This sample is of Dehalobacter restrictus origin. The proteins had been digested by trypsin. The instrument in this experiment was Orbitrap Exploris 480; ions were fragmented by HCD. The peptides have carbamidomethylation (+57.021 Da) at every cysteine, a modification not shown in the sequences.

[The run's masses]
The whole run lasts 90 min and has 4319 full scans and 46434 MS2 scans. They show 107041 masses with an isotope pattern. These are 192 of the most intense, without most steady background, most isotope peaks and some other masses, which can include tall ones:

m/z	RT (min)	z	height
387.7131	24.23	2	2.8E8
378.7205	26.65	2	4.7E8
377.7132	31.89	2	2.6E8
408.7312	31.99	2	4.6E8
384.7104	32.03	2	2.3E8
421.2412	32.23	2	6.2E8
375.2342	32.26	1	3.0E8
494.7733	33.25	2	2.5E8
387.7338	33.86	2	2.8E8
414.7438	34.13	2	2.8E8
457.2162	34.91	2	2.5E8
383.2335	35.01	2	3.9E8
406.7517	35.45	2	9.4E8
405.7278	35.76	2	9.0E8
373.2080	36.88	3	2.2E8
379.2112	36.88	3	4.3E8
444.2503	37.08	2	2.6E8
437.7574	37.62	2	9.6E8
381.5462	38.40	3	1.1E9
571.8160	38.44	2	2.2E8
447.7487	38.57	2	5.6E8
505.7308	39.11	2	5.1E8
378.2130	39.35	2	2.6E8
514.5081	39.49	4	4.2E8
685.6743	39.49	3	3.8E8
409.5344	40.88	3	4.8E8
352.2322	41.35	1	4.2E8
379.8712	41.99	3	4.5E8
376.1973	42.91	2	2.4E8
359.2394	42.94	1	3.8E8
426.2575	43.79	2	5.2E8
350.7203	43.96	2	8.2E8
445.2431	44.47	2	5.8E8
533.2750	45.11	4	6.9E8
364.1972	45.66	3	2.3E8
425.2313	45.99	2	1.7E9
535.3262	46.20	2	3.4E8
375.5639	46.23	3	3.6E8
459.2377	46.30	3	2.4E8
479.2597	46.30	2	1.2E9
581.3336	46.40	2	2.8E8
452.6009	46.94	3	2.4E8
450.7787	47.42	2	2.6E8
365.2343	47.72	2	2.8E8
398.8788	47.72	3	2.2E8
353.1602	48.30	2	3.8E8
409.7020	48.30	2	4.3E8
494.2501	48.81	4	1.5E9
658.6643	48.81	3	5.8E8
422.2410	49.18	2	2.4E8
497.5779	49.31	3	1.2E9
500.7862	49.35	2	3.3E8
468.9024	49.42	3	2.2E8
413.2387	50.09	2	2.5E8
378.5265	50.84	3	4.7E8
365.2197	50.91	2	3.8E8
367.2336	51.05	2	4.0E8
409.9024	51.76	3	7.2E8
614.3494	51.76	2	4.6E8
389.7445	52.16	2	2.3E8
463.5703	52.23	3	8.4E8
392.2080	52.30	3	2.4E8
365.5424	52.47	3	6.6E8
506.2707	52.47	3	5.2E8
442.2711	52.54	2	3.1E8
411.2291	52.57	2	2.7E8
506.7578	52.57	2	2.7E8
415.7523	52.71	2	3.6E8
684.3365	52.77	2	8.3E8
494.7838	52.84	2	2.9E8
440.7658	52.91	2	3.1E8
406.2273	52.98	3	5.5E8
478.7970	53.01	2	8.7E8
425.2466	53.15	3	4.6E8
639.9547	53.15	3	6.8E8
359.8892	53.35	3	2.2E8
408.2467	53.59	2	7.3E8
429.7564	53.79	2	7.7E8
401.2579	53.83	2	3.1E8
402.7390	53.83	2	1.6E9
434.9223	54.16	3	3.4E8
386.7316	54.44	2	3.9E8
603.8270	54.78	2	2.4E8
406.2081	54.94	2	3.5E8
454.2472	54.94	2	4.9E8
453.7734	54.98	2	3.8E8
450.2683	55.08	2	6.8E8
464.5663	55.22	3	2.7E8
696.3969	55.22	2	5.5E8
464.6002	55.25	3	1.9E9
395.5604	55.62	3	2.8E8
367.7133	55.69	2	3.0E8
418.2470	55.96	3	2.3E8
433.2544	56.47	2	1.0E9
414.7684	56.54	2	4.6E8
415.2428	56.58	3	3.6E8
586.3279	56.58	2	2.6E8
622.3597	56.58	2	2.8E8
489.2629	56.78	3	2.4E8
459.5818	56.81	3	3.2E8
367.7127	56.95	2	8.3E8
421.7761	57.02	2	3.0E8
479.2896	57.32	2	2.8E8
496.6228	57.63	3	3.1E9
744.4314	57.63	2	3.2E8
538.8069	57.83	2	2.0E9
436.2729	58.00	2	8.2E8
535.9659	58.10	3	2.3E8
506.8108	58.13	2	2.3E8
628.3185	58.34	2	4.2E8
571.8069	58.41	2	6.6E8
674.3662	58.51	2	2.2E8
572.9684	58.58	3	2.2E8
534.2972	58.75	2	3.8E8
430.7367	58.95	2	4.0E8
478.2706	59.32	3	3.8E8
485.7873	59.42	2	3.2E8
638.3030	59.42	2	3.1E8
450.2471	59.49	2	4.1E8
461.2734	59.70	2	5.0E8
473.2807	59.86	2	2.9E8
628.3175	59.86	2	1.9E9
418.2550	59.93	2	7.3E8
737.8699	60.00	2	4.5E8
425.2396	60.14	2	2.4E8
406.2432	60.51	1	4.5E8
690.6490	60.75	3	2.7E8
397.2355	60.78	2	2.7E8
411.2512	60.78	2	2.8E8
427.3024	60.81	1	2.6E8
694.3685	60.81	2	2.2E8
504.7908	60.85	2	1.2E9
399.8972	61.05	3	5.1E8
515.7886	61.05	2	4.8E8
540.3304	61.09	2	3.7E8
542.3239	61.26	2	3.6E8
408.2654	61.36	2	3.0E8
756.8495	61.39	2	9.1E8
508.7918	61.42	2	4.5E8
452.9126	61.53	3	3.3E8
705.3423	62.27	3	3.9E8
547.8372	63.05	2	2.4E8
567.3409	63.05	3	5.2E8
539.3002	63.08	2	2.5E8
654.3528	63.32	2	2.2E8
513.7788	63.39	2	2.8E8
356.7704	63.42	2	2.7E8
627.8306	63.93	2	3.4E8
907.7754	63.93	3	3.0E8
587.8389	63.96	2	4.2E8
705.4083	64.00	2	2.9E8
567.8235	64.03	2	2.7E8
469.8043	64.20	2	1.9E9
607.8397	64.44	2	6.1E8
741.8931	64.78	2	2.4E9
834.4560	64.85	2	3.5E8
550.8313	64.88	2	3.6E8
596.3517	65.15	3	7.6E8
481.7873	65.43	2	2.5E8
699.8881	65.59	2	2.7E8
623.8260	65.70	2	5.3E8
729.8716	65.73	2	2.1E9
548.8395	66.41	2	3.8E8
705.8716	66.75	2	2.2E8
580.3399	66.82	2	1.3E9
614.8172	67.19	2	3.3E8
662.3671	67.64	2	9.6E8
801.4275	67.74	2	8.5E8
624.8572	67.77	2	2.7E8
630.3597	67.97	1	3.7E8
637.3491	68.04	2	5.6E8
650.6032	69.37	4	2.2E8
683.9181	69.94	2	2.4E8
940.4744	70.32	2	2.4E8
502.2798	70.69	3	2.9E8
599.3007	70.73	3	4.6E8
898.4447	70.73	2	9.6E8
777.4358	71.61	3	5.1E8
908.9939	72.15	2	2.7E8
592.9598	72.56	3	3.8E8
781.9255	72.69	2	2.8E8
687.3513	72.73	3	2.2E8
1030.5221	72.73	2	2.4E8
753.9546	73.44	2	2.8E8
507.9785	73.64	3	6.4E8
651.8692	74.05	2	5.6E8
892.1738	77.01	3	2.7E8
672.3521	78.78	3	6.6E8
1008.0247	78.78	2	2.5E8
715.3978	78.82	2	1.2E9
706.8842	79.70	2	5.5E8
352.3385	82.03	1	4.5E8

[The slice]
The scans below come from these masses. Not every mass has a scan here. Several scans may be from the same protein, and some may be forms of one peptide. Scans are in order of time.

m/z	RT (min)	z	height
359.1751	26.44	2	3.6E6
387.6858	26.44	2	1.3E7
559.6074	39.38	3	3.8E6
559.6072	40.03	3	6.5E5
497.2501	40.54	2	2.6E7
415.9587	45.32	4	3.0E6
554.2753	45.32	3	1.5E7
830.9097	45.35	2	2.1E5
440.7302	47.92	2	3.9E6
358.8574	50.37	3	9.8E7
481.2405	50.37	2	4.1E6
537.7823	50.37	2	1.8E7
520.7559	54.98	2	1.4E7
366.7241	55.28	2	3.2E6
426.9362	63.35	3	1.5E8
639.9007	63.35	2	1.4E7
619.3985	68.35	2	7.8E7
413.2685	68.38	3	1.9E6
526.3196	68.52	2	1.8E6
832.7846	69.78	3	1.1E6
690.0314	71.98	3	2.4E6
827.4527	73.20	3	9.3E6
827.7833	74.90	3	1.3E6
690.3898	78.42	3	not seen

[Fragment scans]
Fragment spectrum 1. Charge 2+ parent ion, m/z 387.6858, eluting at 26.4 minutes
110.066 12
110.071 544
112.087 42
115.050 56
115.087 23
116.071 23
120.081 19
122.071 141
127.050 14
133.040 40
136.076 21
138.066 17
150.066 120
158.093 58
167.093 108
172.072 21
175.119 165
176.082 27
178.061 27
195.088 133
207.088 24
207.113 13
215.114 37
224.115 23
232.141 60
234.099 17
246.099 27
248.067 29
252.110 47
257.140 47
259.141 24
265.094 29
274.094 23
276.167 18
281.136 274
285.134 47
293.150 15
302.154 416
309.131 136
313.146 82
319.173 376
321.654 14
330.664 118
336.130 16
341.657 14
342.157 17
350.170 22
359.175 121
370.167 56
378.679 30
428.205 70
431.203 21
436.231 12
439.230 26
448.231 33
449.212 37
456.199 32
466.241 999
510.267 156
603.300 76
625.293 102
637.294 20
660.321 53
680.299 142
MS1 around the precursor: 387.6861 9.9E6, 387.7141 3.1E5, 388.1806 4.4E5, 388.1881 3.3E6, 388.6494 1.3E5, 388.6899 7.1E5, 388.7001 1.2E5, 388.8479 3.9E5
Match: GGGHFSGR
Estimated confidence: confident
Peak labels:
- y4, 466.241
- H immonium, 110.071
- y5++, 302.154
- y3, 319.173
- a4, 281.136
- y1, 175.119
- b4, 309.131
- internal GH, 195.088
- y7++, 359.175
- y6++, 330.664
- internal GH-CO, 167.093
- y5, 603.300
- a5, 428.205
- y2, 232.141
- y1-NH3, 158.093
- b2, 115.050
- y6, 660.321
- internal GGH, 252.110
- internal HF, 285.134
- internal HF-CO, 257.140
- R-NH3 immonium, 112.087
- y2-NH3, 215.114
- y4-NH3, 449.212
- y4-H2O, 448.231
- b5, 456.199
- p-H2O++, 378.679
- y7-H2O++, 350.170
- b3, 172.072
- F immonium, 120.081
- internal GHF, 342.157
- y5-H2O++, 293.150

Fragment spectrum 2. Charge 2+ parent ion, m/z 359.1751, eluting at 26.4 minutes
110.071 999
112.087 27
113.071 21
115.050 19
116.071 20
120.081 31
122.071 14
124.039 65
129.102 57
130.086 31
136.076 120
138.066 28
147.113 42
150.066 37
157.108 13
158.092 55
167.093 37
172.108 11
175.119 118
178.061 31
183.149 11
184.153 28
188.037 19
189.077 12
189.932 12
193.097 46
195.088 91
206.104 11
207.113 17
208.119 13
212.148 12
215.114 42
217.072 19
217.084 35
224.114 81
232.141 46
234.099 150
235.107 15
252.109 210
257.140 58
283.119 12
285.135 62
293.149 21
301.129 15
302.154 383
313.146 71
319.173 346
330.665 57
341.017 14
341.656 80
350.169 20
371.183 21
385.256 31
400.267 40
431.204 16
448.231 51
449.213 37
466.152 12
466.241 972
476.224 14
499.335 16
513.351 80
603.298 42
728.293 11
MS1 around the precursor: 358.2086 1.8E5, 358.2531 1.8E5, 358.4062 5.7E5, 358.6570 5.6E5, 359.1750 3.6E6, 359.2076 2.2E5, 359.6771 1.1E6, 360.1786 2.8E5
Compared with scan 1, the neutral mass is about 57.02 Da lighter. The two peak together, so the shorter may have broken off the longer in the ion source. Shared peaks include scan 1's b2, y1, y2, y3, y4, y5, y5++ and y6++. Shifted by that mass: scan 1's b4 to 252.109 (b3 here).
Match: GGHFSGR
Estimated confidence: confident
Peak labels:
- H immonium, 110.071
- y4, 466.241
- y5++, 302.154
- y3, 319.173
- b3, 252.109
- b3-H2O, 234.099
- y1, 175.119
- internal GH, 195.088
- a3, 224.114
- internal HF, 285.135
- internal HF-CO, 257.140
- y6++, 330.665
- y1-NH3, 158.092
- y4-H2O, 448.231
- y2, 232.141
- y5, 603.298
- y2-NH3, 215.114
- y4-NH3, 449.213
- internal GH-CO, 167.093
- F immonium, 120.081
- R-NH3 immonium, 112.087
- y5-H2O++, 293.149
- p-H2O++, 350.169
- b2, 115.050
- internal FS-CO, 207.113
- internal FS, 235.107
- y1-H2O, 157.108

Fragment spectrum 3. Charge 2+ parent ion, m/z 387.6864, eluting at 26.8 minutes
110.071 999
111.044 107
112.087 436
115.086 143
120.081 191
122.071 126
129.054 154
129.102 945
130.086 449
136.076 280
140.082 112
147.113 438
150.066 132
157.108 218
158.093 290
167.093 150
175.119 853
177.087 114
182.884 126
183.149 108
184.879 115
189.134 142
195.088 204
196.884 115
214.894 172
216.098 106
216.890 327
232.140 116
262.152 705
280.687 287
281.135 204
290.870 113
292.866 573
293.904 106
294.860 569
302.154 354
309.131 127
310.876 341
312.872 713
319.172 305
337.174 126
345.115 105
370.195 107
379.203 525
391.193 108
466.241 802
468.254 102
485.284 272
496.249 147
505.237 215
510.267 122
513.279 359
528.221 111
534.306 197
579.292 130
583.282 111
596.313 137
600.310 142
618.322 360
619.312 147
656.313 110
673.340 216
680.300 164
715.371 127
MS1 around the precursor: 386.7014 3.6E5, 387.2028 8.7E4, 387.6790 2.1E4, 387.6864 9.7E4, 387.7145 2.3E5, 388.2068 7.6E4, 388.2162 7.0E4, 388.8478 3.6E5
The same precursor as scan 1 and at about the same time. The peaks in common include that scan's b4, y1, y2, y3, y4 and y5++.
Match: GGGHFSGR
Estimated confidence: confident
Peak labels:
- H immonium, 110.071
- y1, 175.119
- y4, 466.241
- R-NH3 immonium, 112.087
- y5++, 302.154
- y3, 319.172
- y1-NH3, 158.093
- y1-H2O, 157.108
- a4, 281.135
- F immonium, 120.081
- b4, 309.131
- y2, 232.140

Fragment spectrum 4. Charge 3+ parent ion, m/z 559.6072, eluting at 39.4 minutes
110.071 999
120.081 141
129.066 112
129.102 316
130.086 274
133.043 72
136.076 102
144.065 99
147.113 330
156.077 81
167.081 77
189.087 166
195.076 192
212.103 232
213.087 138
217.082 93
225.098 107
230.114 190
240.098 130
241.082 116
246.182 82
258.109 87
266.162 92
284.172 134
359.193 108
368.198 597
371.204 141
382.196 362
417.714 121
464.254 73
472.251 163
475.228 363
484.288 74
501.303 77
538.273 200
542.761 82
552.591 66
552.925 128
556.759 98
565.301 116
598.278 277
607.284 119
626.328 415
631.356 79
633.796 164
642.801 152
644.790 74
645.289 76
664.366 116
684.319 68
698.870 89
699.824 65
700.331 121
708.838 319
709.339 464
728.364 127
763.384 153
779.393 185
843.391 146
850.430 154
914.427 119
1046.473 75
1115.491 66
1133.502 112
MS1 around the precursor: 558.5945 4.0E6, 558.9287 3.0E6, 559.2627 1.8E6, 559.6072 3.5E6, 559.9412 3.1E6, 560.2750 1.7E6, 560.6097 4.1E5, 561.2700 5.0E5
Match: DTVRPGHADYTAM(ox)VK
Estimated confidence: confident
Peak labels:
- H immonium, 110.071
- b6, 626.328
- b9++, 475.228
- b7++, 382.196
- y1, 147.113
- y1-H2O, 129.102
- b11-H2O++, 598.278
- y1-NH3, 130.086
- p-CH4SO+++, 538.273
- y7-CH4SO, 779.393
- a2, 189.087
- b12-H2O++, 633.796
- b4, 472.251
- y8-CH4SO, 850.430
- b7, 763.384
- b12++, 642.801
- y7, 843.391
- y6, 728.364
- b8++, 417.714
- b11++, 607.284
- y8, 914.427
- y6-CH4SO, 664.366
- y5, 565.301
- Y immonium, 136.076
- b10++, 556.759
- b2, 217.082
- y2, 246.182
- y5-CH4SO, 501.303
- y4, 464.254

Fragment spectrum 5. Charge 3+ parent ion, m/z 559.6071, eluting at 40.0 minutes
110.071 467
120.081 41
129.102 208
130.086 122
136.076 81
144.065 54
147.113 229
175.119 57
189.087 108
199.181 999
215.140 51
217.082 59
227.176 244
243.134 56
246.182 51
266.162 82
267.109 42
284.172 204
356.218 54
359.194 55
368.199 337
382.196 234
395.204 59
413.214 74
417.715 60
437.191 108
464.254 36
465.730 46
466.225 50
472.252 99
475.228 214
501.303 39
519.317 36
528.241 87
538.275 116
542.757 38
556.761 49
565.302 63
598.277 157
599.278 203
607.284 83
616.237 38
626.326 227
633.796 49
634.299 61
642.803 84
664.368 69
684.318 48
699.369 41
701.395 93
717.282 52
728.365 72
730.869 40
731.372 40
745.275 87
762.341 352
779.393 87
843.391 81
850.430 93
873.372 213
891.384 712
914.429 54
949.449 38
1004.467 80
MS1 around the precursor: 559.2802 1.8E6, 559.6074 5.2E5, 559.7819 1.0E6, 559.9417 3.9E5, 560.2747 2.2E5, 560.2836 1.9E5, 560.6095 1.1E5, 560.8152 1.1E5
Same precursor as scan 4. Shared peaks include scan 4's b12++, y1, y2, y4, y5, y6, y7 and y8.
Match: DTVRPGHADYTAM(ox)VK
Estimated confidence: confident
Peak labels:
- H immonium, 110.071
- b7++, 382.196
- y1, 147.113
- b6, 626.326
- b9++, 475.228
- y1-H2O, 129.102
- b11-H2O++, 598.277
- y1-NH3, 130.086
- p-CH4SO+++, 538.275
- a2, 189.087
- b4, 472.252
- y8-CH4SO, 850.430
- y7-CH4SO, 779.393
- b12++, 642.803
- b11++, 607.284
- Y immonium, 136.076
- y7, 843.391
- y6, 728.365
- y6-CH4SO, 664.368
- y5, 565.302
- b12-H2O++ M+1, 634.299
- b8++, 417.715
- b2, 217.082
- y8, 914.429
- y2, 246.182
- b9-H2O++, 466.225
- b12-H2O++, 633.796
- b10++, 556.761
- y13++ M+1, 731.372
- y13++, 730.869
- y5-CH4SO, 501.303
- b9, 949.449
- y4, 464.254

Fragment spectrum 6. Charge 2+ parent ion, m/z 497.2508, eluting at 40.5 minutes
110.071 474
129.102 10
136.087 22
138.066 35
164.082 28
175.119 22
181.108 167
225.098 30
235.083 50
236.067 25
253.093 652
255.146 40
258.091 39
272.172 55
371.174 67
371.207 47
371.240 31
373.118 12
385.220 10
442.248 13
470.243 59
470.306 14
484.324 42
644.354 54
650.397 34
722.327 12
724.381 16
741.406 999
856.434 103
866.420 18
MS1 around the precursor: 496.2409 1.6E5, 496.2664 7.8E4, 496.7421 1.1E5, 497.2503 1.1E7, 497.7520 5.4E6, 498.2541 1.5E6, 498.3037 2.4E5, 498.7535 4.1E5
Match: HDPCIVPR
Estimated confidence: confident
Peak labels:
- y6, 741.406
- b2, 253.093
- H immonium, 110.071
- y7, 856.434
- internal PCI, 371.174
- internal PCIV, 470.243
- y2, 272.172
- y5, 644.354
- b2-H2O, 235.083
- y6++, 371.207
- y4, 484.324
- y2-NH3, 255.146
- internal PC, 258.091
- y3, 371.240
- a2, 225.098
- y1, 175.119
- y6-NH3, 724.381
- internal DPC, 373.118
- b6, 722.327

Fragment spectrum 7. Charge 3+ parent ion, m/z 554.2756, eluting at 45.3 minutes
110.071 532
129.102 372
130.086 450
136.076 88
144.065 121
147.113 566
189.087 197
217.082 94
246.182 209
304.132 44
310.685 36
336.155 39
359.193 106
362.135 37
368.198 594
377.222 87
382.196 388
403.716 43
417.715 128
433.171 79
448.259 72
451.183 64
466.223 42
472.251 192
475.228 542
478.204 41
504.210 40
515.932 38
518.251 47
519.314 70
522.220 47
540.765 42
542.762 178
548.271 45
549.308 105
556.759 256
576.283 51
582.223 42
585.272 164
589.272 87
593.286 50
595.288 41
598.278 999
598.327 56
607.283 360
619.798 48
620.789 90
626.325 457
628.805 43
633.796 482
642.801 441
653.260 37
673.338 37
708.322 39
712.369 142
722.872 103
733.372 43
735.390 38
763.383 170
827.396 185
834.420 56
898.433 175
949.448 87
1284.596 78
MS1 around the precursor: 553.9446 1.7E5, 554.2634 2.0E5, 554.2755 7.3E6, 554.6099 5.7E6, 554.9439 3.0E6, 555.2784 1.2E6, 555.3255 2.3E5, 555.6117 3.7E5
Relative to scan 5, the neutral mass is about 15.99 Da lighter. The peaks in common include scan 5's b8++, b9, b9++, b10++, b11++, b12++, y1 and y2. Moved by the same mass: scan 5's y4 to 448.259, y5 to 549.308, y6 to 712.369, y7 to 827.396, y8 to 898.433.
Match: DTVRPGHADYTAMVK
Estimated confidence: confident
Peak labels:
- b11-H2O++, 598.278
- y1, 147.113
- b9++, 475.228
- H immonium, 110.071
- b12-H2O++, 633.796
- b6, 626.325
- y1-NH3, 130.086
- b12++, 642.801
- b7++, 382.196
- y1-H2O, 129.102
- b11++, 607.283
- b10++, 556.759
- y2, 246.182
- a2, 189.087
- b4, 472.251
- y7, 827.396
- y8, 898.433
- b7, 763.383
- y6, 712.369
- b8++, 417.715
- y5, 549.308
- y13++, 722.872
- b2, 217.082
- Y immonium, 136.076
- b9, 949.448
- y3, 377.222
- b12, 1284.596
- y4, 448.259
- internal ADYT, 451.183
- a6, 598.327
- b8, 834.420
- y9++, 518.251
- p-H2O+++, 548.271
- internal TAM, 304.132
- b9-H2O++, 466.223
- internal PGHAD, 478.204
- y11++, 595.288
- internal YTA, 336.155
- b13++, 708.322
- a7, 735.390
- y14+++, 515.932
- y12++, 673.338

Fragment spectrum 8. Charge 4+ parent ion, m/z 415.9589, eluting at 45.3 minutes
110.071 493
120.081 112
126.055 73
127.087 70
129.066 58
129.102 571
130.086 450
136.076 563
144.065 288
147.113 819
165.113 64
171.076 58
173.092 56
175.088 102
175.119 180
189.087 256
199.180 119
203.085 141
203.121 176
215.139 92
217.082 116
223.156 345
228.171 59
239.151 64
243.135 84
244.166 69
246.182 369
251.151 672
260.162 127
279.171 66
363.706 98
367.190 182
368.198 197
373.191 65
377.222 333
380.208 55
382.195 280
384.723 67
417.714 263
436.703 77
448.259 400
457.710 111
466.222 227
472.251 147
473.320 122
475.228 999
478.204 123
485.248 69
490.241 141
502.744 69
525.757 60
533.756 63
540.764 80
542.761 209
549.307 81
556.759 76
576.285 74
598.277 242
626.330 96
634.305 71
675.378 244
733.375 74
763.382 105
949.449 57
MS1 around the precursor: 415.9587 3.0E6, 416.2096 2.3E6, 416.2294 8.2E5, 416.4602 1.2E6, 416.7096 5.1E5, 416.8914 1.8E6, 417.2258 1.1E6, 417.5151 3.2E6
Same neutral mass as scan 7, in a different charge state and at about the same time. Recurring here: that scan's b9, b9++, b10++, y1, y2, y3, y4 and y5.
Match: DTVRPGHADYTAMVK
Estimated confidence: confident
Peak labels:
- b9++, 475.228
- y1, 147.113
- y1-H2O, 129.102
- Y immonium, 136.076
- H immonium, 110.071
- y1-NH3, 130.086
- y4, 448.259
- y2, 246.182
- y3, 377.222
- b7++, 382.195
- b8++, 417.714
- a2, 189.087
- b11-H2O++, 598.277
- b9-H2O++, 466.222
- b4, 472.251
- internal AM, 203.085
- internal PGHAD, 478.204
- b2, 217.082
- b7, 763.382
- b6, 626.330
- y5, 549.307
- b10++, 556.759
- b7-H2O++, 373.191
- y2-H2O, 228.171
- b9, 949.449
- internal TA, 173.092

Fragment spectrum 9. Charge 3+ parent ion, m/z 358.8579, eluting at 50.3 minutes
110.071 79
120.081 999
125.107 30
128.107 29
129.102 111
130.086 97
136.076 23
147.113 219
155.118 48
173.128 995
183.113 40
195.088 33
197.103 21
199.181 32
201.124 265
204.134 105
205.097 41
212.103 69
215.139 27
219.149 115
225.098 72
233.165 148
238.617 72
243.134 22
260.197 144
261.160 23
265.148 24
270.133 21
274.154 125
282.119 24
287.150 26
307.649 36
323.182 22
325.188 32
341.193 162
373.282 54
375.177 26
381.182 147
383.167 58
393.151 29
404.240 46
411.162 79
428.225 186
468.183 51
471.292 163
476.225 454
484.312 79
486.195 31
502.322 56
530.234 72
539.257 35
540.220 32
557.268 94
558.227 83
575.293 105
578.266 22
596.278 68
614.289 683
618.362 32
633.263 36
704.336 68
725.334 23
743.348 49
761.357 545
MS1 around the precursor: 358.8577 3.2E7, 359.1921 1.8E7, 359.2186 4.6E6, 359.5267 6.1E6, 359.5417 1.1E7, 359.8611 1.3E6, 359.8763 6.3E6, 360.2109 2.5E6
Match: LSLFGESHGK
Estimated confidence: confident
Peak labels:
- F immonium, 120.081
- a2, 173.128
- y6, 614.289
- y7, 761.357
- b2, 201.124
- y1, 147.113
- y4, 428.225
- y3, 341.193
- internal LF-CO, 233.165
- y7++, 381.182
- y1-H2O, 129.102
- y2, 204.134
- y1-NH3, 130.086
- y5, 557.268
- H immonium, 110.071
- internal GESH, 411.162
- internal SH, 225.098
- y6-H2O, 596.278
- y7-H2O, 743.348
- internal FG, 205.097
- b2-H2O, 183.113
- y6++, 307.649
- y5-H2O, 539.257
- internal HG, 195.088
- internal SHG, 282.119
- internal LF, 261.160
- y3-H2O, 323.182
- y5-H2O++, 270.133
- internal SH-CO, 197.103

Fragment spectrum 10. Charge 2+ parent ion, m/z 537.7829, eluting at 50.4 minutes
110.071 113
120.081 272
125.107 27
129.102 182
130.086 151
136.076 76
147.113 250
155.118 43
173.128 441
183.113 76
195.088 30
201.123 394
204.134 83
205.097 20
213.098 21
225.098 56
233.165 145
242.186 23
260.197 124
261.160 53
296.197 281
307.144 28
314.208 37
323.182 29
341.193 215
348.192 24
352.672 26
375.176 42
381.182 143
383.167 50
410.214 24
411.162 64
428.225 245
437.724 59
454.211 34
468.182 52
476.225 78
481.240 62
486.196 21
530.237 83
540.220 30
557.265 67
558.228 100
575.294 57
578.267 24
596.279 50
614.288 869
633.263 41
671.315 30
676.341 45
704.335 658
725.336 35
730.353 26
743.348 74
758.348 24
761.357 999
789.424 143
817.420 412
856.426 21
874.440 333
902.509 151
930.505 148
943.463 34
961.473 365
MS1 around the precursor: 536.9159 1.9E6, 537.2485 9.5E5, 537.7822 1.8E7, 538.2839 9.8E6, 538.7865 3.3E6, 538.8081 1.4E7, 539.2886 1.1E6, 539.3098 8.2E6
The same neutral mass as scan 9, at another charge and at about the same time. Recurring here: that scan's y1, y2, y3, y4, y5, y6, y7 and y7++.
Match: LSLFGESHGK
Estimated confidence: confident
Peak labels:
- y7, 761.357
- y6, 614.288
- a2, 173.128
- b2, 201.123
- y9, 961.473
- y8, 874.440
- b3-H2O, 296.197
- F immonium, 120.081
- y1, 147.113
- y4, 428.225
- y3, 341.193
- y1-H2O, 129.102
- y1-NH3, 130.086
- internal LF-CO, 233.165
- y7++, 381.182
- H immonium, 110.071
- y2, 204.134
- b2-H2O, 183.113
- y7-H2O, 743.348
- y5, 557.265
- internal GESH, 411.162
- y9++, 481.240
- y8++, 437.724
- internal SH, 225.098
- internal LF, 261.160
- y6-H2O, 596.279
- b3, 314.208
- y9-H2O, 943.463
- internal HG, 195.088
- y3-H2O, 323.182
- internal SLF, 348.192
- y4-H2O, 410.214
- y8-H2O, 856.426
- internal FG, 205.097

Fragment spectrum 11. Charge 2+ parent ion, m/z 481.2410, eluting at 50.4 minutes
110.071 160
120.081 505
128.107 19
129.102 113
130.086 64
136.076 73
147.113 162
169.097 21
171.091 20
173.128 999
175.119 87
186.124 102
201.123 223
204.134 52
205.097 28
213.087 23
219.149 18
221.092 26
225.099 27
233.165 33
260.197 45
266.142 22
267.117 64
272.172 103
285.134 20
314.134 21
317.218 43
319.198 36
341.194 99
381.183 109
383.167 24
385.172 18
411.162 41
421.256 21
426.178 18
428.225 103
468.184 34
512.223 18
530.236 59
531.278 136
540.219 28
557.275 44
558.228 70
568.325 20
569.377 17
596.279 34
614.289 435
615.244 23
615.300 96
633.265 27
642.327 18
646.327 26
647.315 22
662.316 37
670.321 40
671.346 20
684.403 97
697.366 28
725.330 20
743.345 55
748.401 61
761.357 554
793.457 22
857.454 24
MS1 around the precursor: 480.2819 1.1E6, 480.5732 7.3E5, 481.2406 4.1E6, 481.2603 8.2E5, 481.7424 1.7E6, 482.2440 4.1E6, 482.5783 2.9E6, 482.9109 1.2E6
Relative to scan 10, the neutral mass is about 113.08 Da lighter. The two peak together, so the shorter may have broken off the longer in the ion source. The peaks in common include scan 10's y1, y2, y3, y4, y6, y7 and y7++. Moved by the same mass: that scan's b3 to 201.123 (b2 here).
Match: SLFGESHGK
Estimated confidence: confident
Peak labels:
- a2, 173.128
- y7, 761.357
- F immonium, 120.081
- y6, 614.289
- b2, 201.123
- y1, 147.113
- H immonium, 110.071
- y1-H2O, 129.102
- y7++, 381.183
- y4, 428.225
- y2-H2O, 186.124
- y3, 341.194
- y1-NH3, 130.086
- y7-H2O, 743.345
- y2, 204.134
- internal GESH, 411.162
- y6-H2O, 596.279
- internal FG, 205.097
- internal SH, 225.099

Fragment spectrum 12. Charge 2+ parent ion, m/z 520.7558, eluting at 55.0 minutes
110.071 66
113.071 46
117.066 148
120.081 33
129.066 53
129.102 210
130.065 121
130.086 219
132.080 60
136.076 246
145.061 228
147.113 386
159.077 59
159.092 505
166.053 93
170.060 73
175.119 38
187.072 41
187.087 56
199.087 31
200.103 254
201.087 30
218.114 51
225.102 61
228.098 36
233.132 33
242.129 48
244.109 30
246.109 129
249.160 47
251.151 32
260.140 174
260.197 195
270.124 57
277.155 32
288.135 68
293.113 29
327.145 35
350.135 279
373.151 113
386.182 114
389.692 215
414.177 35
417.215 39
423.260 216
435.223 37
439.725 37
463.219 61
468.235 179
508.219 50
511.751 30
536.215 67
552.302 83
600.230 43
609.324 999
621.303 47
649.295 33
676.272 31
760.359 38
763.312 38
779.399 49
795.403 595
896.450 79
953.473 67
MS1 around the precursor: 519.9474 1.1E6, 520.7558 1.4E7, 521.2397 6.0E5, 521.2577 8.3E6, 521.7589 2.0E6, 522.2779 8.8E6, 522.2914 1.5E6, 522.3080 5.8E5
Match: SGTWGEYLK
Estimated confidence: confident
Peak labels:
- y5, 609.324
- y6, 795.403
- W immonium, 159.092
- y1, 147.113
- internal GEY, 350.135
- Y immonium, 136.076
- b2, 145.061
- y1-NH3, 130.086
- y3, 423.260
- y6-NH3++, 389.692
- y1-H2O, 129.102
- y2, 260.197
- y8-H2O++, 468.235
- internal TW-CO, 260.140
- a2, 117.066
- b3, 246.109
- internal WGE, 373.151
- y4, 552.302
- y7, 896.450
- internal TW, 288.135
- internal WGEY, 536.215
- y8, 953.473
- internal GEYL, 463.219
- internal GT, 159.077
- internal TW-H2O, 270.124
- a3, 218.114
- internal YL-CO, 249.160
- internal GE, 187.072
- y7-H2O++, 439.725
- b3-H2O, 228.098
- b4-H2O, 414.177
- internal YL, 277.155
- p-H2O++, 511.751
- internal WG, 244.109
- internal EY, 293.113

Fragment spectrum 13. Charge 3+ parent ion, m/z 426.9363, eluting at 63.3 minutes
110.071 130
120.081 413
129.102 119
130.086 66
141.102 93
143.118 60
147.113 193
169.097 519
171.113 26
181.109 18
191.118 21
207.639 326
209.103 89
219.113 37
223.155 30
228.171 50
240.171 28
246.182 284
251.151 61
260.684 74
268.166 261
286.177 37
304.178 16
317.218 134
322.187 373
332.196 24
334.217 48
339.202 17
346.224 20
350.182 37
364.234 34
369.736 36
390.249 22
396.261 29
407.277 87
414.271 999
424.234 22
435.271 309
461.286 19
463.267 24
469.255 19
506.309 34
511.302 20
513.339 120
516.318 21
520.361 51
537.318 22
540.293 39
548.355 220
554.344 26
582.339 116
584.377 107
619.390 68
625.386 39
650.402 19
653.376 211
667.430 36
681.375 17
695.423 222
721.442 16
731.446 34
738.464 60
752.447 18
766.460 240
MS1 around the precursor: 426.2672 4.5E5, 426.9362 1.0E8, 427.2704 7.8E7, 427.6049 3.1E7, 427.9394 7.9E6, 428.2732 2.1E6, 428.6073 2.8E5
Match: IAHLLFAVPAVK
Estimated confidence: confident
Peak labels:
- y4, 414.271
- internal PA, 169.097
- F immonium, 120.081
- b3, 322.187
- y4++, 207.639
- b4, 435.271
- y2, 246.182
- internal AVP, 268.166
- b7, 766.460
- b6, 695.423
- b5, 548.355
- y1, 147.113
- y3, 317.218
- H immonium, 110.071
- y5, 513.339
- y1-H2O, 129.102
- y6, 584.377
- internal PA-CO, 141.102
- internal AH, 209.103
- a4, 407.277
- y1-NH3, 130.086
- internal HL, 251.151
- a7, 738.464
- internal AV-CO, 143.118
- a5, 520.361
- y2-H2O, 228.171
- internal FA, 219.113
- a6, 667.430
- internal HLL, 364.234
- y7, 731.446
- internal HL-CO, 223.155
- y4-H2O, 396.261
- internal AV, 171.113
- internal LFA, 332.196
- internal FA-CO, 191.118
- internal HLLF, 511.302
- internal AH-CO, 181.109
- internal AVPA, 339.202
- b3-H2O, 304.178

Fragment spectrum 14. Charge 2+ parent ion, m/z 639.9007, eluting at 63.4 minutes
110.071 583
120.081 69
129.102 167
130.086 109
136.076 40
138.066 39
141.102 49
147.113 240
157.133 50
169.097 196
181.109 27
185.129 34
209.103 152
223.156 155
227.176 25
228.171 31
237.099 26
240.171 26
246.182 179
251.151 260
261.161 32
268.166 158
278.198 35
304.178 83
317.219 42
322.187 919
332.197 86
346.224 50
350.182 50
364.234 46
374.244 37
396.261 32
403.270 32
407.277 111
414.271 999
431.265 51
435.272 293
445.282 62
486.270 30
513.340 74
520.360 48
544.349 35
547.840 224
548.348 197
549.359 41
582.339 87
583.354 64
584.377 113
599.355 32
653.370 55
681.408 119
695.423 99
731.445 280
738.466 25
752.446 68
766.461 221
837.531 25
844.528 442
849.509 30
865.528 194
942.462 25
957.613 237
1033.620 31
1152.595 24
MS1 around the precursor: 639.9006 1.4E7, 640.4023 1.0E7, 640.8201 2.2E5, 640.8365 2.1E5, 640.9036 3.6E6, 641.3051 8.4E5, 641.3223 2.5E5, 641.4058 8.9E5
The same neutral mass as scan 13, at another charge and at about the same time. Shared peaks include that scan's b7, y1, y2, y3, y4, y5, y6 and y7.
Match: IAHLLFAVPAVK
Estimated confidence: confident
Peak labels:
- y4, 414.271
- b3, 322.187
- H immonium, 110.071
- y8, 844.528
- b4, 435.272
- y7, 731.445
- internal HL, 251.151
- y1, 147.113
- y9, 957.613
- y10++, 547.840
- b7, 766.461
- internal PA, 169.097
- b8, 865.528
- y2, 246.182
- y1-H2O, 129.102
- internal AVP, 268.166
- internal HL-CO, 223.156
- internal AH, 209.103
- y6, 584.377
- a4, 407.277
- y1-NH3, 130.086
- b6, 695.423
- internal LFA, 332.197
- b3-H2O, 304.178
- y5, 513.340
- F immonium, 120.081
- y11++, 583.354
- internal LLFA, 445.282
- internal LFAV, 431.265
- a2, 157.133
- internal PA-CO, 141.102
- internal HLL, 364.234
- y3, 317.219
- internal LLF, 374.244
- b2, 185.129
- internal LF, 261.161
- y4-H2O, 396.261
- y2-H2O, 228.171
- b10, 1033.620
- internal AH-CO, 181.109
- internal LL, 227.176
- a7, 738.466
- a8, 837.531

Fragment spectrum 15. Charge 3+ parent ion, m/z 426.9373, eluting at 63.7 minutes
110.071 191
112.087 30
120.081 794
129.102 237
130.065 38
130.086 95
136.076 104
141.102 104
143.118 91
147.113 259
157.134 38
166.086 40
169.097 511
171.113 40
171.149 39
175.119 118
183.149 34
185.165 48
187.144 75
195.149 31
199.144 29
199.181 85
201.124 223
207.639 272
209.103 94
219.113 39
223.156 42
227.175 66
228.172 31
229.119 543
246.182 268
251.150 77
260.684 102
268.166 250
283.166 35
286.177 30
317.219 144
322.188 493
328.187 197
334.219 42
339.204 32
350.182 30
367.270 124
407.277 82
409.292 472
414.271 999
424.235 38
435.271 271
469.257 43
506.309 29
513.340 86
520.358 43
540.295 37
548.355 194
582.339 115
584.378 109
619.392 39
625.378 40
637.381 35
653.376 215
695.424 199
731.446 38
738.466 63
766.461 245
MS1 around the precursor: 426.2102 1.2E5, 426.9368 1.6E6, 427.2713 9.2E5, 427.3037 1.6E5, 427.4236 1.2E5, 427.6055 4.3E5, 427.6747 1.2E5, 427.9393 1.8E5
The same precursor as scan 13 and at about the same time. Shared peaks include that scan's y1, y2, y3, y4, y4++, y5, y6 and y7.
Match: IAHLLFAVPAVK
Estimated confidence: confident
Peak labels:
- y4, 414.271
- F immonium, 120.081
- internal PA, 169.097
- b3, 322.188
- y4++, 207.639
- b4, 435.271
- y2, 246.182
- y1, 147.113
- internal AVP, 268.166
- b7, 766.461
- y1-H2O, 129.102
- b6, 695.424
- b5, 548.355
- H immonium, 110.071
- y3, 317.219
- y6, 584.378
- internal PA-CO, 141.102
- y1-NH3, 130.086
- internal AH, 209.103
- internal AV-CO, 143.118
- y5, 513.340
- internal LL-CO, 199.181
- a4, 407.277
- internal HL, 251.150
- internal LL, 227.175
- a7, 738.466
- a5, 520.358
- internal HL-CO, 223.156
- internal AV, 171.113
- internal FA, 219.113
- y7, 731.446
- a2, 157.134
- internal AVPA, 339.204
- y2-H2O, 228.172

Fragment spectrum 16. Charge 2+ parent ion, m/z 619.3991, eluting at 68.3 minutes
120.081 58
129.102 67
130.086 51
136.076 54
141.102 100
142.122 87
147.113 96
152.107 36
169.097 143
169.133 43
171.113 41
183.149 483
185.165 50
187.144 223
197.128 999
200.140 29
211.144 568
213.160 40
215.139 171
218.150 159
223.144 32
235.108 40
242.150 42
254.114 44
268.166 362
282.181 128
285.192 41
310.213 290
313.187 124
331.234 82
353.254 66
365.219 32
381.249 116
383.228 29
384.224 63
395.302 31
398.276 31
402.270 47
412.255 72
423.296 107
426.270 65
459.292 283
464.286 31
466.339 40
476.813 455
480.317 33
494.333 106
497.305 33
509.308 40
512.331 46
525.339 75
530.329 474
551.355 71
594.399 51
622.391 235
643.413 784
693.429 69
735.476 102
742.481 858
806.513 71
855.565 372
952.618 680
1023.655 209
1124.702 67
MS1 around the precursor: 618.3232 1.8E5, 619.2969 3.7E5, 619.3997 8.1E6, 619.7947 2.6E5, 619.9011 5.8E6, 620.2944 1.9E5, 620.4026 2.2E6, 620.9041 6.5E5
Match: LTAPLVLAGAIAK
Estimated confidence: confident
Peak labels:
- b2-H2O, 197.128
- y8, 742.481
- y7, 643.413
- y10, 952.618
- internal PL, 211.144
- internal PL-CO, 183.149
- y6, 530.329
- y10++, 476.813
- y9, 855.565
- b3-H2O, 268.166
- internal PLV, 310.213
- y5, 459.292
- a2, 187.144
- y11, 1023.655
- b2, 215.139
- y2, 218.150
- internal AP, 169.097
- internal APL, 282.181
- internal LAGA, 313.187
- internal APLV, 381.249
- internal PLVL, 423.296
- internal PLVLA, 494.333
- internal AP-CO, 141.102
- y1, 147.113
- y3, 331.234
- internal PLVLAG, 551.355
- y12, 1124.702
- y1-H2O, 129.102
- y1-NH3, 130.086
- internal LV-CO, 185.165
- y4, 402.270
- y11++, 512.331
- internal LAG, 242.150
- internal LV, 213.160
- b4-H2O, 365.219
- y2-H2O, 200.140
- b4, 383.228

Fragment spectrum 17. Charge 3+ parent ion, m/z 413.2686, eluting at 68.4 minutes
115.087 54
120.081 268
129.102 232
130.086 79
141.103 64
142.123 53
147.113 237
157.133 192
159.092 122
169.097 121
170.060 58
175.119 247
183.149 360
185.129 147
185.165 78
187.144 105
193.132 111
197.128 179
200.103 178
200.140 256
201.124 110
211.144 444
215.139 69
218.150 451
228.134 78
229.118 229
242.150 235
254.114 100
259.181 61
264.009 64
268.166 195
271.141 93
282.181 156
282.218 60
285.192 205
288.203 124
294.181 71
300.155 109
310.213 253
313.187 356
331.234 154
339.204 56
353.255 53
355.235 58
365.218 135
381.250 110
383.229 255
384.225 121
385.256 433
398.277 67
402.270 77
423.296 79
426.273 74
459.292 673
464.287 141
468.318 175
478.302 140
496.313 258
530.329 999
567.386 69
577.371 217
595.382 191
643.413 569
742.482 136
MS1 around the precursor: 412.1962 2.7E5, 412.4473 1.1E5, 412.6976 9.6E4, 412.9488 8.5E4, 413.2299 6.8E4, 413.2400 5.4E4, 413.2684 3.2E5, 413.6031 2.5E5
Same neutral mass as scan 16, in a different charge state and at about the same time. Shared peaks include that scan's y1, y2, y3, y4, y5, y6, y7 and y8.
Match: LTAPLVLAGAIAK
Estimated confidence: confident
Peak labels:
- y6, 530.329
- y5, 459.292
- y7, 643.413
- y2, 218.150
- internal PL, 211.144
- internal PL-CO, 183.149
- internal LAGA, 313.187
- b5, 496.313
- y2-H2O, 200.140
- b4, 383.229
- internal PLV, 310.213
- y1, 147.113
- internal LAG, 242.150
- y1-H2O, 129.102
- b6-H2O, 577.371
- b3-H2O, 268.166
- internal LA-CO, 157.133
- b6, 595.382
- b2-H2O, 197.128
- internal AGA, 200.103
- a5, 468.318
- internal APL, 282.181
- y3, 331.234
- internal LA, 185.129
- b5-H2O, 478.302
- y8, 742.482
- b4-H2O, 365.218
- internal AP, 169.097
- internal APLV, 381.250
- y2-NH3, 201.124
- a2, 187.144
- internal PLVL, 423.296
- y1-NH3, 130.086
- y4, 402.270
- b2, 215.139
- a6, 567.386
- internal AP-CO, 141.103
- a4, 355.235

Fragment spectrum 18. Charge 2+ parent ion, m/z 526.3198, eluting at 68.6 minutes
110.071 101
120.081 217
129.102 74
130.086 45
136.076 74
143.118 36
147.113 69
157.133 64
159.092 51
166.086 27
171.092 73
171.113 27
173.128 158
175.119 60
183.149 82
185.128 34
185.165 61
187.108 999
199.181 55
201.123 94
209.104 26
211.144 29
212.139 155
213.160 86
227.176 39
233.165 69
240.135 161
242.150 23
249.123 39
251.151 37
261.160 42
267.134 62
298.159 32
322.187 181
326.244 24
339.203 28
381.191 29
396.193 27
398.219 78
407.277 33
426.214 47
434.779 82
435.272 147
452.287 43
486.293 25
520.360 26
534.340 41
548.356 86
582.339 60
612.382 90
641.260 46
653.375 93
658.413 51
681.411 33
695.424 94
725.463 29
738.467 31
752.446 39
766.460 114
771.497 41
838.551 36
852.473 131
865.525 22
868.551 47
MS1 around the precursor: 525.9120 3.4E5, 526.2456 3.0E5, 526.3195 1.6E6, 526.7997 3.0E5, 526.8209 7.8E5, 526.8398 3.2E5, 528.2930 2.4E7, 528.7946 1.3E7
Compared with scan 14, this peptide measures about 227.16 Da lighter. Shared peaks include that scan's b2, b3, b4, b6, b7 and b8. Shifted by that mass: that scan's y4 to 187.108 (y2 here).
Match: IAHLLFAVPA
Estimated confidence: confident
Peak labels:
- y2, 187.108
- F immonium, 120.081
- b3, 322.187
- b4, 435.272
- b7, 766.460
- H immonium, 110.071
- b6, 695.424
- b5, 548.356
- internal LF-CO, 233.165
- a2, 157.133
- internal LL-CO, 199.181
- internal LF, 261.160
- internal LL, 227.176
- internal HL, 251.151
- internal AV-CO, 143.118
- b2, 185.128
- a4, 407.277
- a7, 738.467
- y4-H2O, 339.203
- internal AV, 171.113
- internal AH, 209.104
- a5, 520.360
- b8, 865.525

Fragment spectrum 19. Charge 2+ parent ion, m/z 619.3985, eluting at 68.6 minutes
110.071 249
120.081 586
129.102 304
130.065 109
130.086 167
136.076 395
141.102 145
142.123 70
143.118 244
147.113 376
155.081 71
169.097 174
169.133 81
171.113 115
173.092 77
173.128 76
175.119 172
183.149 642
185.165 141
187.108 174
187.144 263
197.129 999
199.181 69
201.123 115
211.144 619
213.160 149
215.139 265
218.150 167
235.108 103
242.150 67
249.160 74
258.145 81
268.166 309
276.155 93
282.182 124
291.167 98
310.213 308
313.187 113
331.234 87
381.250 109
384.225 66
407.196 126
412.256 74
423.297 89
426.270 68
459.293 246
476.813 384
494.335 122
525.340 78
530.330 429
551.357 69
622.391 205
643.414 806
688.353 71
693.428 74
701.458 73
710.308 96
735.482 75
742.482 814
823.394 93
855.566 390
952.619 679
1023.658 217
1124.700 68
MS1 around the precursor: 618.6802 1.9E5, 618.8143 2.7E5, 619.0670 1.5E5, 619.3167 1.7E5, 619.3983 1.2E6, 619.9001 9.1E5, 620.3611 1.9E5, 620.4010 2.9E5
Same precursor as scan 16 and at about the same time. The peaks in common include that scan's y6, y7, y8, y9, y10, y10++, y11 and y12.
Match: LTAPLVLAGAIAK
Estimated confidence: confident
Peak labels:
- b2-H2O, 197.129
- y8, 742.482
- y7, 643.414
- y10, 952.619
- internal PL-CO, 183.149
- internal PL, 211.144
- y6, 530.330
- y9, 855.566
- y10++, 476.813
- y1, 147.113
- b3-H2O, 268.166
- internal PLV, 310.213
- y1-H2O, 129.102
- b2, 215.139
- a2, 187.144
- y5, 459.293
- y11, 1023.658
- internal AP, 169.097
- y2, 218.150
- y1-NH3, 130.086
- internal LV, 213.160
- internal AP-CO, 141.102
- internal LV-CO, 185.165
- internal APL, 282.182
- internal PLVLA, 494.335
- y2-NH3, 201.123
- internal LAGA, 313.187
- internal APLV, 381.250
- internal PLVL, 423.297
- y3, 331.234
- internal TA, 173.092
- internal TA-H2O, 155.081
- internal PLVLAG, 551.357
- y12, 1124.700
- internal LAG, 242.150

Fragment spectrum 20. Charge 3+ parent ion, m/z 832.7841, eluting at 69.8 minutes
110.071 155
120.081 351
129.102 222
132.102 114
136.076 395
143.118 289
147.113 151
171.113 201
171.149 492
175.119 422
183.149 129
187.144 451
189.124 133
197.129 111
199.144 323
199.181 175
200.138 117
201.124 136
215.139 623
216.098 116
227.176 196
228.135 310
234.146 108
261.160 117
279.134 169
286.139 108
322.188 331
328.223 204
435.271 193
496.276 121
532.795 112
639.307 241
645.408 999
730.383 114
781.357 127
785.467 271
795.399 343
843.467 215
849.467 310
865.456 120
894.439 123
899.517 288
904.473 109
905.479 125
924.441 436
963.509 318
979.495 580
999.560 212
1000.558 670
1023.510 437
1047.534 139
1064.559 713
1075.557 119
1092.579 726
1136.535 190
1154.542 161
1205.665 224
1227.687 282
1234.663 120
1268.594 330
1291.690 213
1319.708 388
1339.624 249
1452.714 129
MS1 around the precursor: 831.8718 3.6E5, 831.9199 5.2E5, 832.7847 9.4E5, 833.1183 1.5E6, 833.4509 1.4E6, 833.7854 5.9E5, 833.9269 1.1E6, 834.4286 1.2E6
Match: VVTLSNHNGGILGGITNGM(ox)PLLFR
Estimated confidence: confident
Peak labels:
- y5, 645.408
- b11, 1092.579
- y9, 1064.559
- y9-CH4SO, 1000.558
- internal TL, 215.139
- b10, 979.495
- a2, 171.149
- internal TL-CO, 187.144
- y1, 175.119
- b14, 1319.708
- F immonium, 120.081
- y2, 322.188
- b2, 199.144
- y8, 963.509
- internal GGI, 228.135
- y7, 849.467
- internal GI-CO, 143.118
- y8-CH4SO, 899.517
- y12-CH4SO, 1227.687
- y7-CH4SO, 785.467
- b12, 1205.665
- y12, 1291.690
- internal GI, 171.113
- internal IL, 227.176
- y3, 435.271
- internal IL-CO, 199.181
- H immonium, 110.071
- y9-NH3, 1047.534
- internal VT, 201.124
- b9-H2O M+1, 905.479
- b8, 865.456
- y11, 1234.663
- b11-NH3, 1075.557
- internal LF, 261.160
- internal TN, 216.098
- internal TL-H2O, 197.129
- b9-H2O, 904.473

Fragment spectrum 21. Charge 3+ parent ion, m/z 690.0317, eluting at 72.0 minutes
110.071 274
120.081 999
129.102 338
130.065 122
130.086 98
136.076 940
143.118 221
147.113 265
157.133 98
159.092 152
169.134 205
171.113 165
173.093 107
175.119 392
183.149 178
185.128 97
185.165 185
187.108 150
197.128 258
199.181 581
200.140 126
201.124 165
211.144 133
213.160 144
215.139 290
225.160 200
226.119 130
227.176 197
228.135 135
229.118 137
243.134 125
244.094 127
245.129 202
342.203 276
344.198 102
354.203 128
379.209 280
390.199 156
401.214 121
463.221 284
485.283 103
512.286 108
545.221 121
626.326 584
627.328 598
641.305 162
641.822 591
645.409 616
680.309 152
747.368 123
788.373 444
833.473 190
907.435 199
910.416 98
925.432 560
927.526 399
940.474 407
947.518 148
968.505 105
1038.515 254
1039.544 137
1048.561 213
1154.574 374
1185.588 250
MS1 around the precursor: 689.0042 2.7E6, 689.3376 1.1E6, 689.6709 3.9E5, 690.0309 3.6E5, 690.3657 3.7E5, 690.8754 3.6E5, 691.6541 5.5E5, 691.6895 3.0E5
Match: SNHNGGILGGITNGMPLLFR
Estimated confidence: fairly confident
Peak labels:
- F immonium, 120.081
- y5, 645.409
- y1, 175.119
- H immonium, 110.071
- y9, 1048.561
- b10, 907.435
- y7, 833.473
- b7, 680.309
- y8, 947.518

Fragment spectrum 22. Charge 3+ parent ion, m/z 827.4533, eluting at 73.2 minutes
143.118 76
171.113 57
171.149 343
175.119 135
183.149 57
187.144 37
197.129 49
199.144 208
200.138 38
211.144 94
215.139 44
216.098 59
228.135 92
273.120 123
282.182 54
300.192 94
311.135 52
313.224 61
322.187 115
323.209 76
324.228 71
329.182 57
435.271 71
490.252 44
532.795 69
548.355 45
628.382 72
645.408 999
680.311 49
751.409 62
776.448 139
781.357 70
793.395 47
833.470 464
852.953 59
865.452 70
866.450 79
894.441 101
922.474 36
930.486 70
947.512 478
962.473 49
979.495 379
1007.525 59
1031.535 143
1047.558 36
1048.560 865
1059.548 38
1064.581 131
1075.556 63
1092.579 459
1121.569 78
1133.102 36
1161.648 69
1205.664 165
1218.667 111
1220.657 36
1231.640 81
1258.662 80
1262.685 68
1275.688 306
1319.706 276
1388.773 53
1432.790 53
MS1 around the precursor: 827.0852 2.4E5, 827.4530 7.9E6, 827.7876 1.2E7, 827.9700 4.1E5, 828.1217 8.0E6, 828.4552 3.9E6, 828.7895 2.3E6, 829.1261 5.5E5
Compared with scan 20, the neutral mass is about 15.99 Da lighter. Recurring here: scan 20's b10, b11, b12, b14, y1, y2, y3 and y5. Shifted by that mass: that scan's y7 to 833.470, y8 to 947.512, y9 to 1048.560, y11 to 1218.667, y12 to 1275.688.
Match: VVTLSNHNGGILGGITNGMPLLFR
Estimated confidence: confident
Peak labels:
- y5, 645.408
- y9, 1048.560
- y8, 947.512
- y7, 833.470
- b11, 1092.579
- b10, 979.495
- a2, 171.149
- y12, 1275.688
- b14, 1319.706
- b2, 199.144
- b12, 1205.664
- y9-NH3, 1031.535
- y6, 776.448
- y1, 175.119
- a11, 1064.581
- internal TNG, 273.120
- y2, 322.187
- y11, 1218.667
- b3, 300.192
- internal PL, 211.144
- internal GGI, 228.135
- y12-NH3, 1258.662
- y5++, 323.209
- internal GI-CO, 143.118
- y5-NH3, 628.382
- internal PLL, 324.228
- y3, 435.271
- y8-NH3, 930.486
- b8, 865.452
- y10, 1161.648
- b13, 1262.685
- b11-NH3, 1075.556
- b7, 751.409
- b18++, 852.953
- internal TN, 216.098
- internal PL-CO, 183.149
- internal ITN, 329.182
- internal GI, 171.113
- b3-H2O, 282.182
- y13, 1388.773
- b15, 1432.790
- b10-NH3, 962.473
- internal TL-H2O, 197.129
- y4, 548.355
- internal TL, 215.139
- b10++, 490.252
- internal TL-CO, 187.144
- y22-NH3++, 1133.102
- b9, 922.474

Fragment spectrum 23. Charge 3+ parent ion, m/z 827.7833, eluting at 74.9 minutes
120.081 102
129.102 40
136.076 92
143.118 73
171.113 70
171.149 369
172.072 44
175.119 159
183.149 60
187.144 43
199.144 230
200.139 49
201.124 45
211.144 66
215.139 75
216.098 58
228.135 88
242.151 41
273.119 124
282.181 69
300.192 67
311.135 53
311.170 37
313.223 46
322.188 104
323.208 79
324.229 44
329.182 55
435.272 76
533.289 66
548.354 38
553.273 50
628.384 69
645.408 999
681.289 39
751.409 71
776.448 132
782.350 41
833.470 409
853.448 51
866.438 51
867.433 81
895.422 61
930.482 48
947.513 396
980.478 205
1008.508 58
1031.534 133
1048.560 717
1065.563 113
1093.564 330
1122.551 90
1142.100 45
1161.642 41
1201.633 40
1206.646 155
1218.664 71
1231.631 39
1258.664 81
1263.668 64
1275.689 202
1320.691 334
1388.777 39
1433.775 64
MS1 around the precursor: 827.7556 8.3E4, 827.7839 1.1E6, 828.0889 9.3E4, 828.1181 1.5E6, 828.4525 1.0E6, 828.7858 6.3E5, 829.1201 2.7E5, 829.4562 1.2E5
Compared with scan 22, this peptide measures about 0.99 Da heavier. Recurring here: that scan's y6, y7, y8, y9, y10, y11, y12 and y13. Shifted by that mass: that scan's b8 to 866.438, b10 to 980.478, b11 to 1093.564, b12 to 1206.646, b13 to 1263.668.
Match: VVTLSNHN(deam)GGILGGITNGMPLLFR
Estimated confidence: fairly confident
Peak labels:
- y5, 645.408
- y9, 1048.560
- y7, 833.470
- y8, 947.513
- a2, 171.149
- b14, 1320.691
- b11, 1093.564
- b2, 199.144
- b10, 980.478
- y12, 1275.689
- y1, 175.119
- b12, 1206.646
- y9-NH3, 1031.534
- y6, 776.448
- internal TNG, 273.119
- a11, 1065.563
- y2, 322.188
- F immonium, 120.081
- internal GGI, 228.135
- y12-NH3, 1258.664
- y5++, 323.208
- y3, 435.272
- internal TL, 215.139
- internal GI-CO, 143.118
- y11, 1218.664
- b7, 751.409
- internal GI, 171.113
- y5-NH3, 628.384
- b3-H2O, 282.181
- b3, 300.192
- internal PL, 211.144
- b13, 1263.668
- b15, 1433.775
- internal PL-CO, 183.149
- internal TN, 216.098
- internal ITN, 329.182
- b18++, 853.448
- b8, 866.438
- y8-NH3, 930.482
- internal VT, 201.124
- y22++, 1142.100
- internal PLL, 324.229
- internal NG, 172.072
- internal TL-CO, 187.144
- y10, 1161.642
- y11-NH3, 1201.633
- y13, 1388.777
- y4, 548.354
- internal ITN-H2O, 311.170

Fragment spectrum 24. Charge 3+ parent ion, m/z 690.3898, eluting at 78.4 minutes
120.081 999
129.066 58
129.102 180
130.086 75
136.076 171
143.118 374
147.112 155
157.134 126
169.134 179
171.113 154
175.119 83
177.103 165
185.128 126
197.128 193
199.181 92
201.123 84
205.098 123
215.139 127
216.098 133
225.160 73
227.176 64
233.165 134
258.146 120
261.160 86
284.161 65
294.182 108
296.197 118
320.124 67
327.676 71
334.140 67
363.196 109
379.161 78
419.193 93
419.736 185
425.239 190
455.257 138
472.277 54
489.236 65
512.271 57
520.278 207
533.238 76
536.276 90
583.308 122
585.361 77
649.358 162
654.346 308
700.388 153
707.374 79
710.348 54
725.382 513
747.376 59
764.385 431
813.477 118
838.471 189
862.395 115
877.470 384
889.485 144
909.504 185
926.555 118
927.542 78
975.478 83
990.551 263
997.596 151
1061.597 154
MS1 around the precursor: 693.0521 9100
Match: AVPVVESAAALALLDLM(ox)IEK
Estimated confidence: fairly confident
Peak labels:
- y6, 764.385
- y7, 877.470
- a2, 143.118
- y8, 990.551
- internal PVVE, 425.239
- y1-H2O, 129.102
- y5, 649.358
- y1, 147.112
- y9, 1061.597
- b2, 171.113
- y6-CH4SO, 700.388
- y9-CH4SO, 997.596
- internal PVVESA, 583.308
- y2-H2O, 258.146
- y8-CH4SO, 926.555
- y7-CH4SO, 813.477
- internal VPV, 296.197
- y4, 536.276
- y5-CH4SO, 585.361
- y1-NH3, 130.086
- internal LDLM(ox), 489.236
- internal PVVES, 512.271
- y4-CH4SO, 472.277

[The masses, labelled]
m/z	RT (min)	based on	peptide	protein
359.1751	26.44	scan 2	GGHFSGR	aroC
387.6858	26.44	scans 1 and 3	GGGHFSGR	aroC
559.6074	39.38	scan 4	DTVRPGHADYTAM(ox)VK	aroC
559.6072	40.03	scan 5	DTVRPGHADYTAM(ox)VK	aroC
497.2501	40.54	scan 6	HDPCIVPR	aroC
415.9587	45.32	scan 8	DTVRPGHADYTAMVK	aroC
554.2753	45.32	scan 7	DTVRPGHADYTAMVK	aroC
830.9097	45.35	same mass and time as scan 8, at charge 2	DTVRPGHADYTAMVK	aroC
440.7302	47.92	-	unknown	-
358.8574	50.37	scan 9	LSLFGESHGK	aroC
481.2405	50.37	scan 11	SLFGESHGK	aroC
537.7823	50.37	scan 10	LSLFGESHGK	aroC
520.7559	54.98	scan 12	SGTWGEYLK	aroC
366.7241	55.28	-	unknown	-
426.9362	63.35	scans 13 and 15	IAHLLFAVPAVK	aroC
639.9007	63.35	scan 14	IAHLLFAVPAVK	aroC
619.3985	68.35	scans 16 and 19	LTAPLVLAGAIAK	aroC
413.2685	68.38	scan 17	LTAPLVLAGAIAK	aroC
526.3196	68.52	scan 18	IAHLLFAVPA	aroC
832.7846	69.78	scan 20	VVTLSNHNGGILGGITNGM(ox)PLLFR	aroC
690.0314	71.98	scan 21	SNHNGGILGGITNGMPLLFR	aroC
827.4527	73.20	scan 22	VVTLSNHNGGILGGITNGMPLLFR	aroC
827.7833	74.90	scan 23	VVTLSNHN(deam)GGILGGITNGMPLLFR	aroC
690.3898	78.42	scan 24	AVPVVESAAALALLDLM(ox)IEK	aroC

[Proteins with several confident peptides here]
- Scans 1, 2, 3, 4, 5, 6, 7, 8, 9, 10, 11, 12, 13, 14, 15, 16, 17, 18, 19, 20, 21, 22, 23 and 24: 13 peptides of Chorismate synthase (aroC, A0A857DFM8). These scans cover residues 2-20, 99-113, 122-142, 237-248, 277-300 and 332-359 of its 366 residues.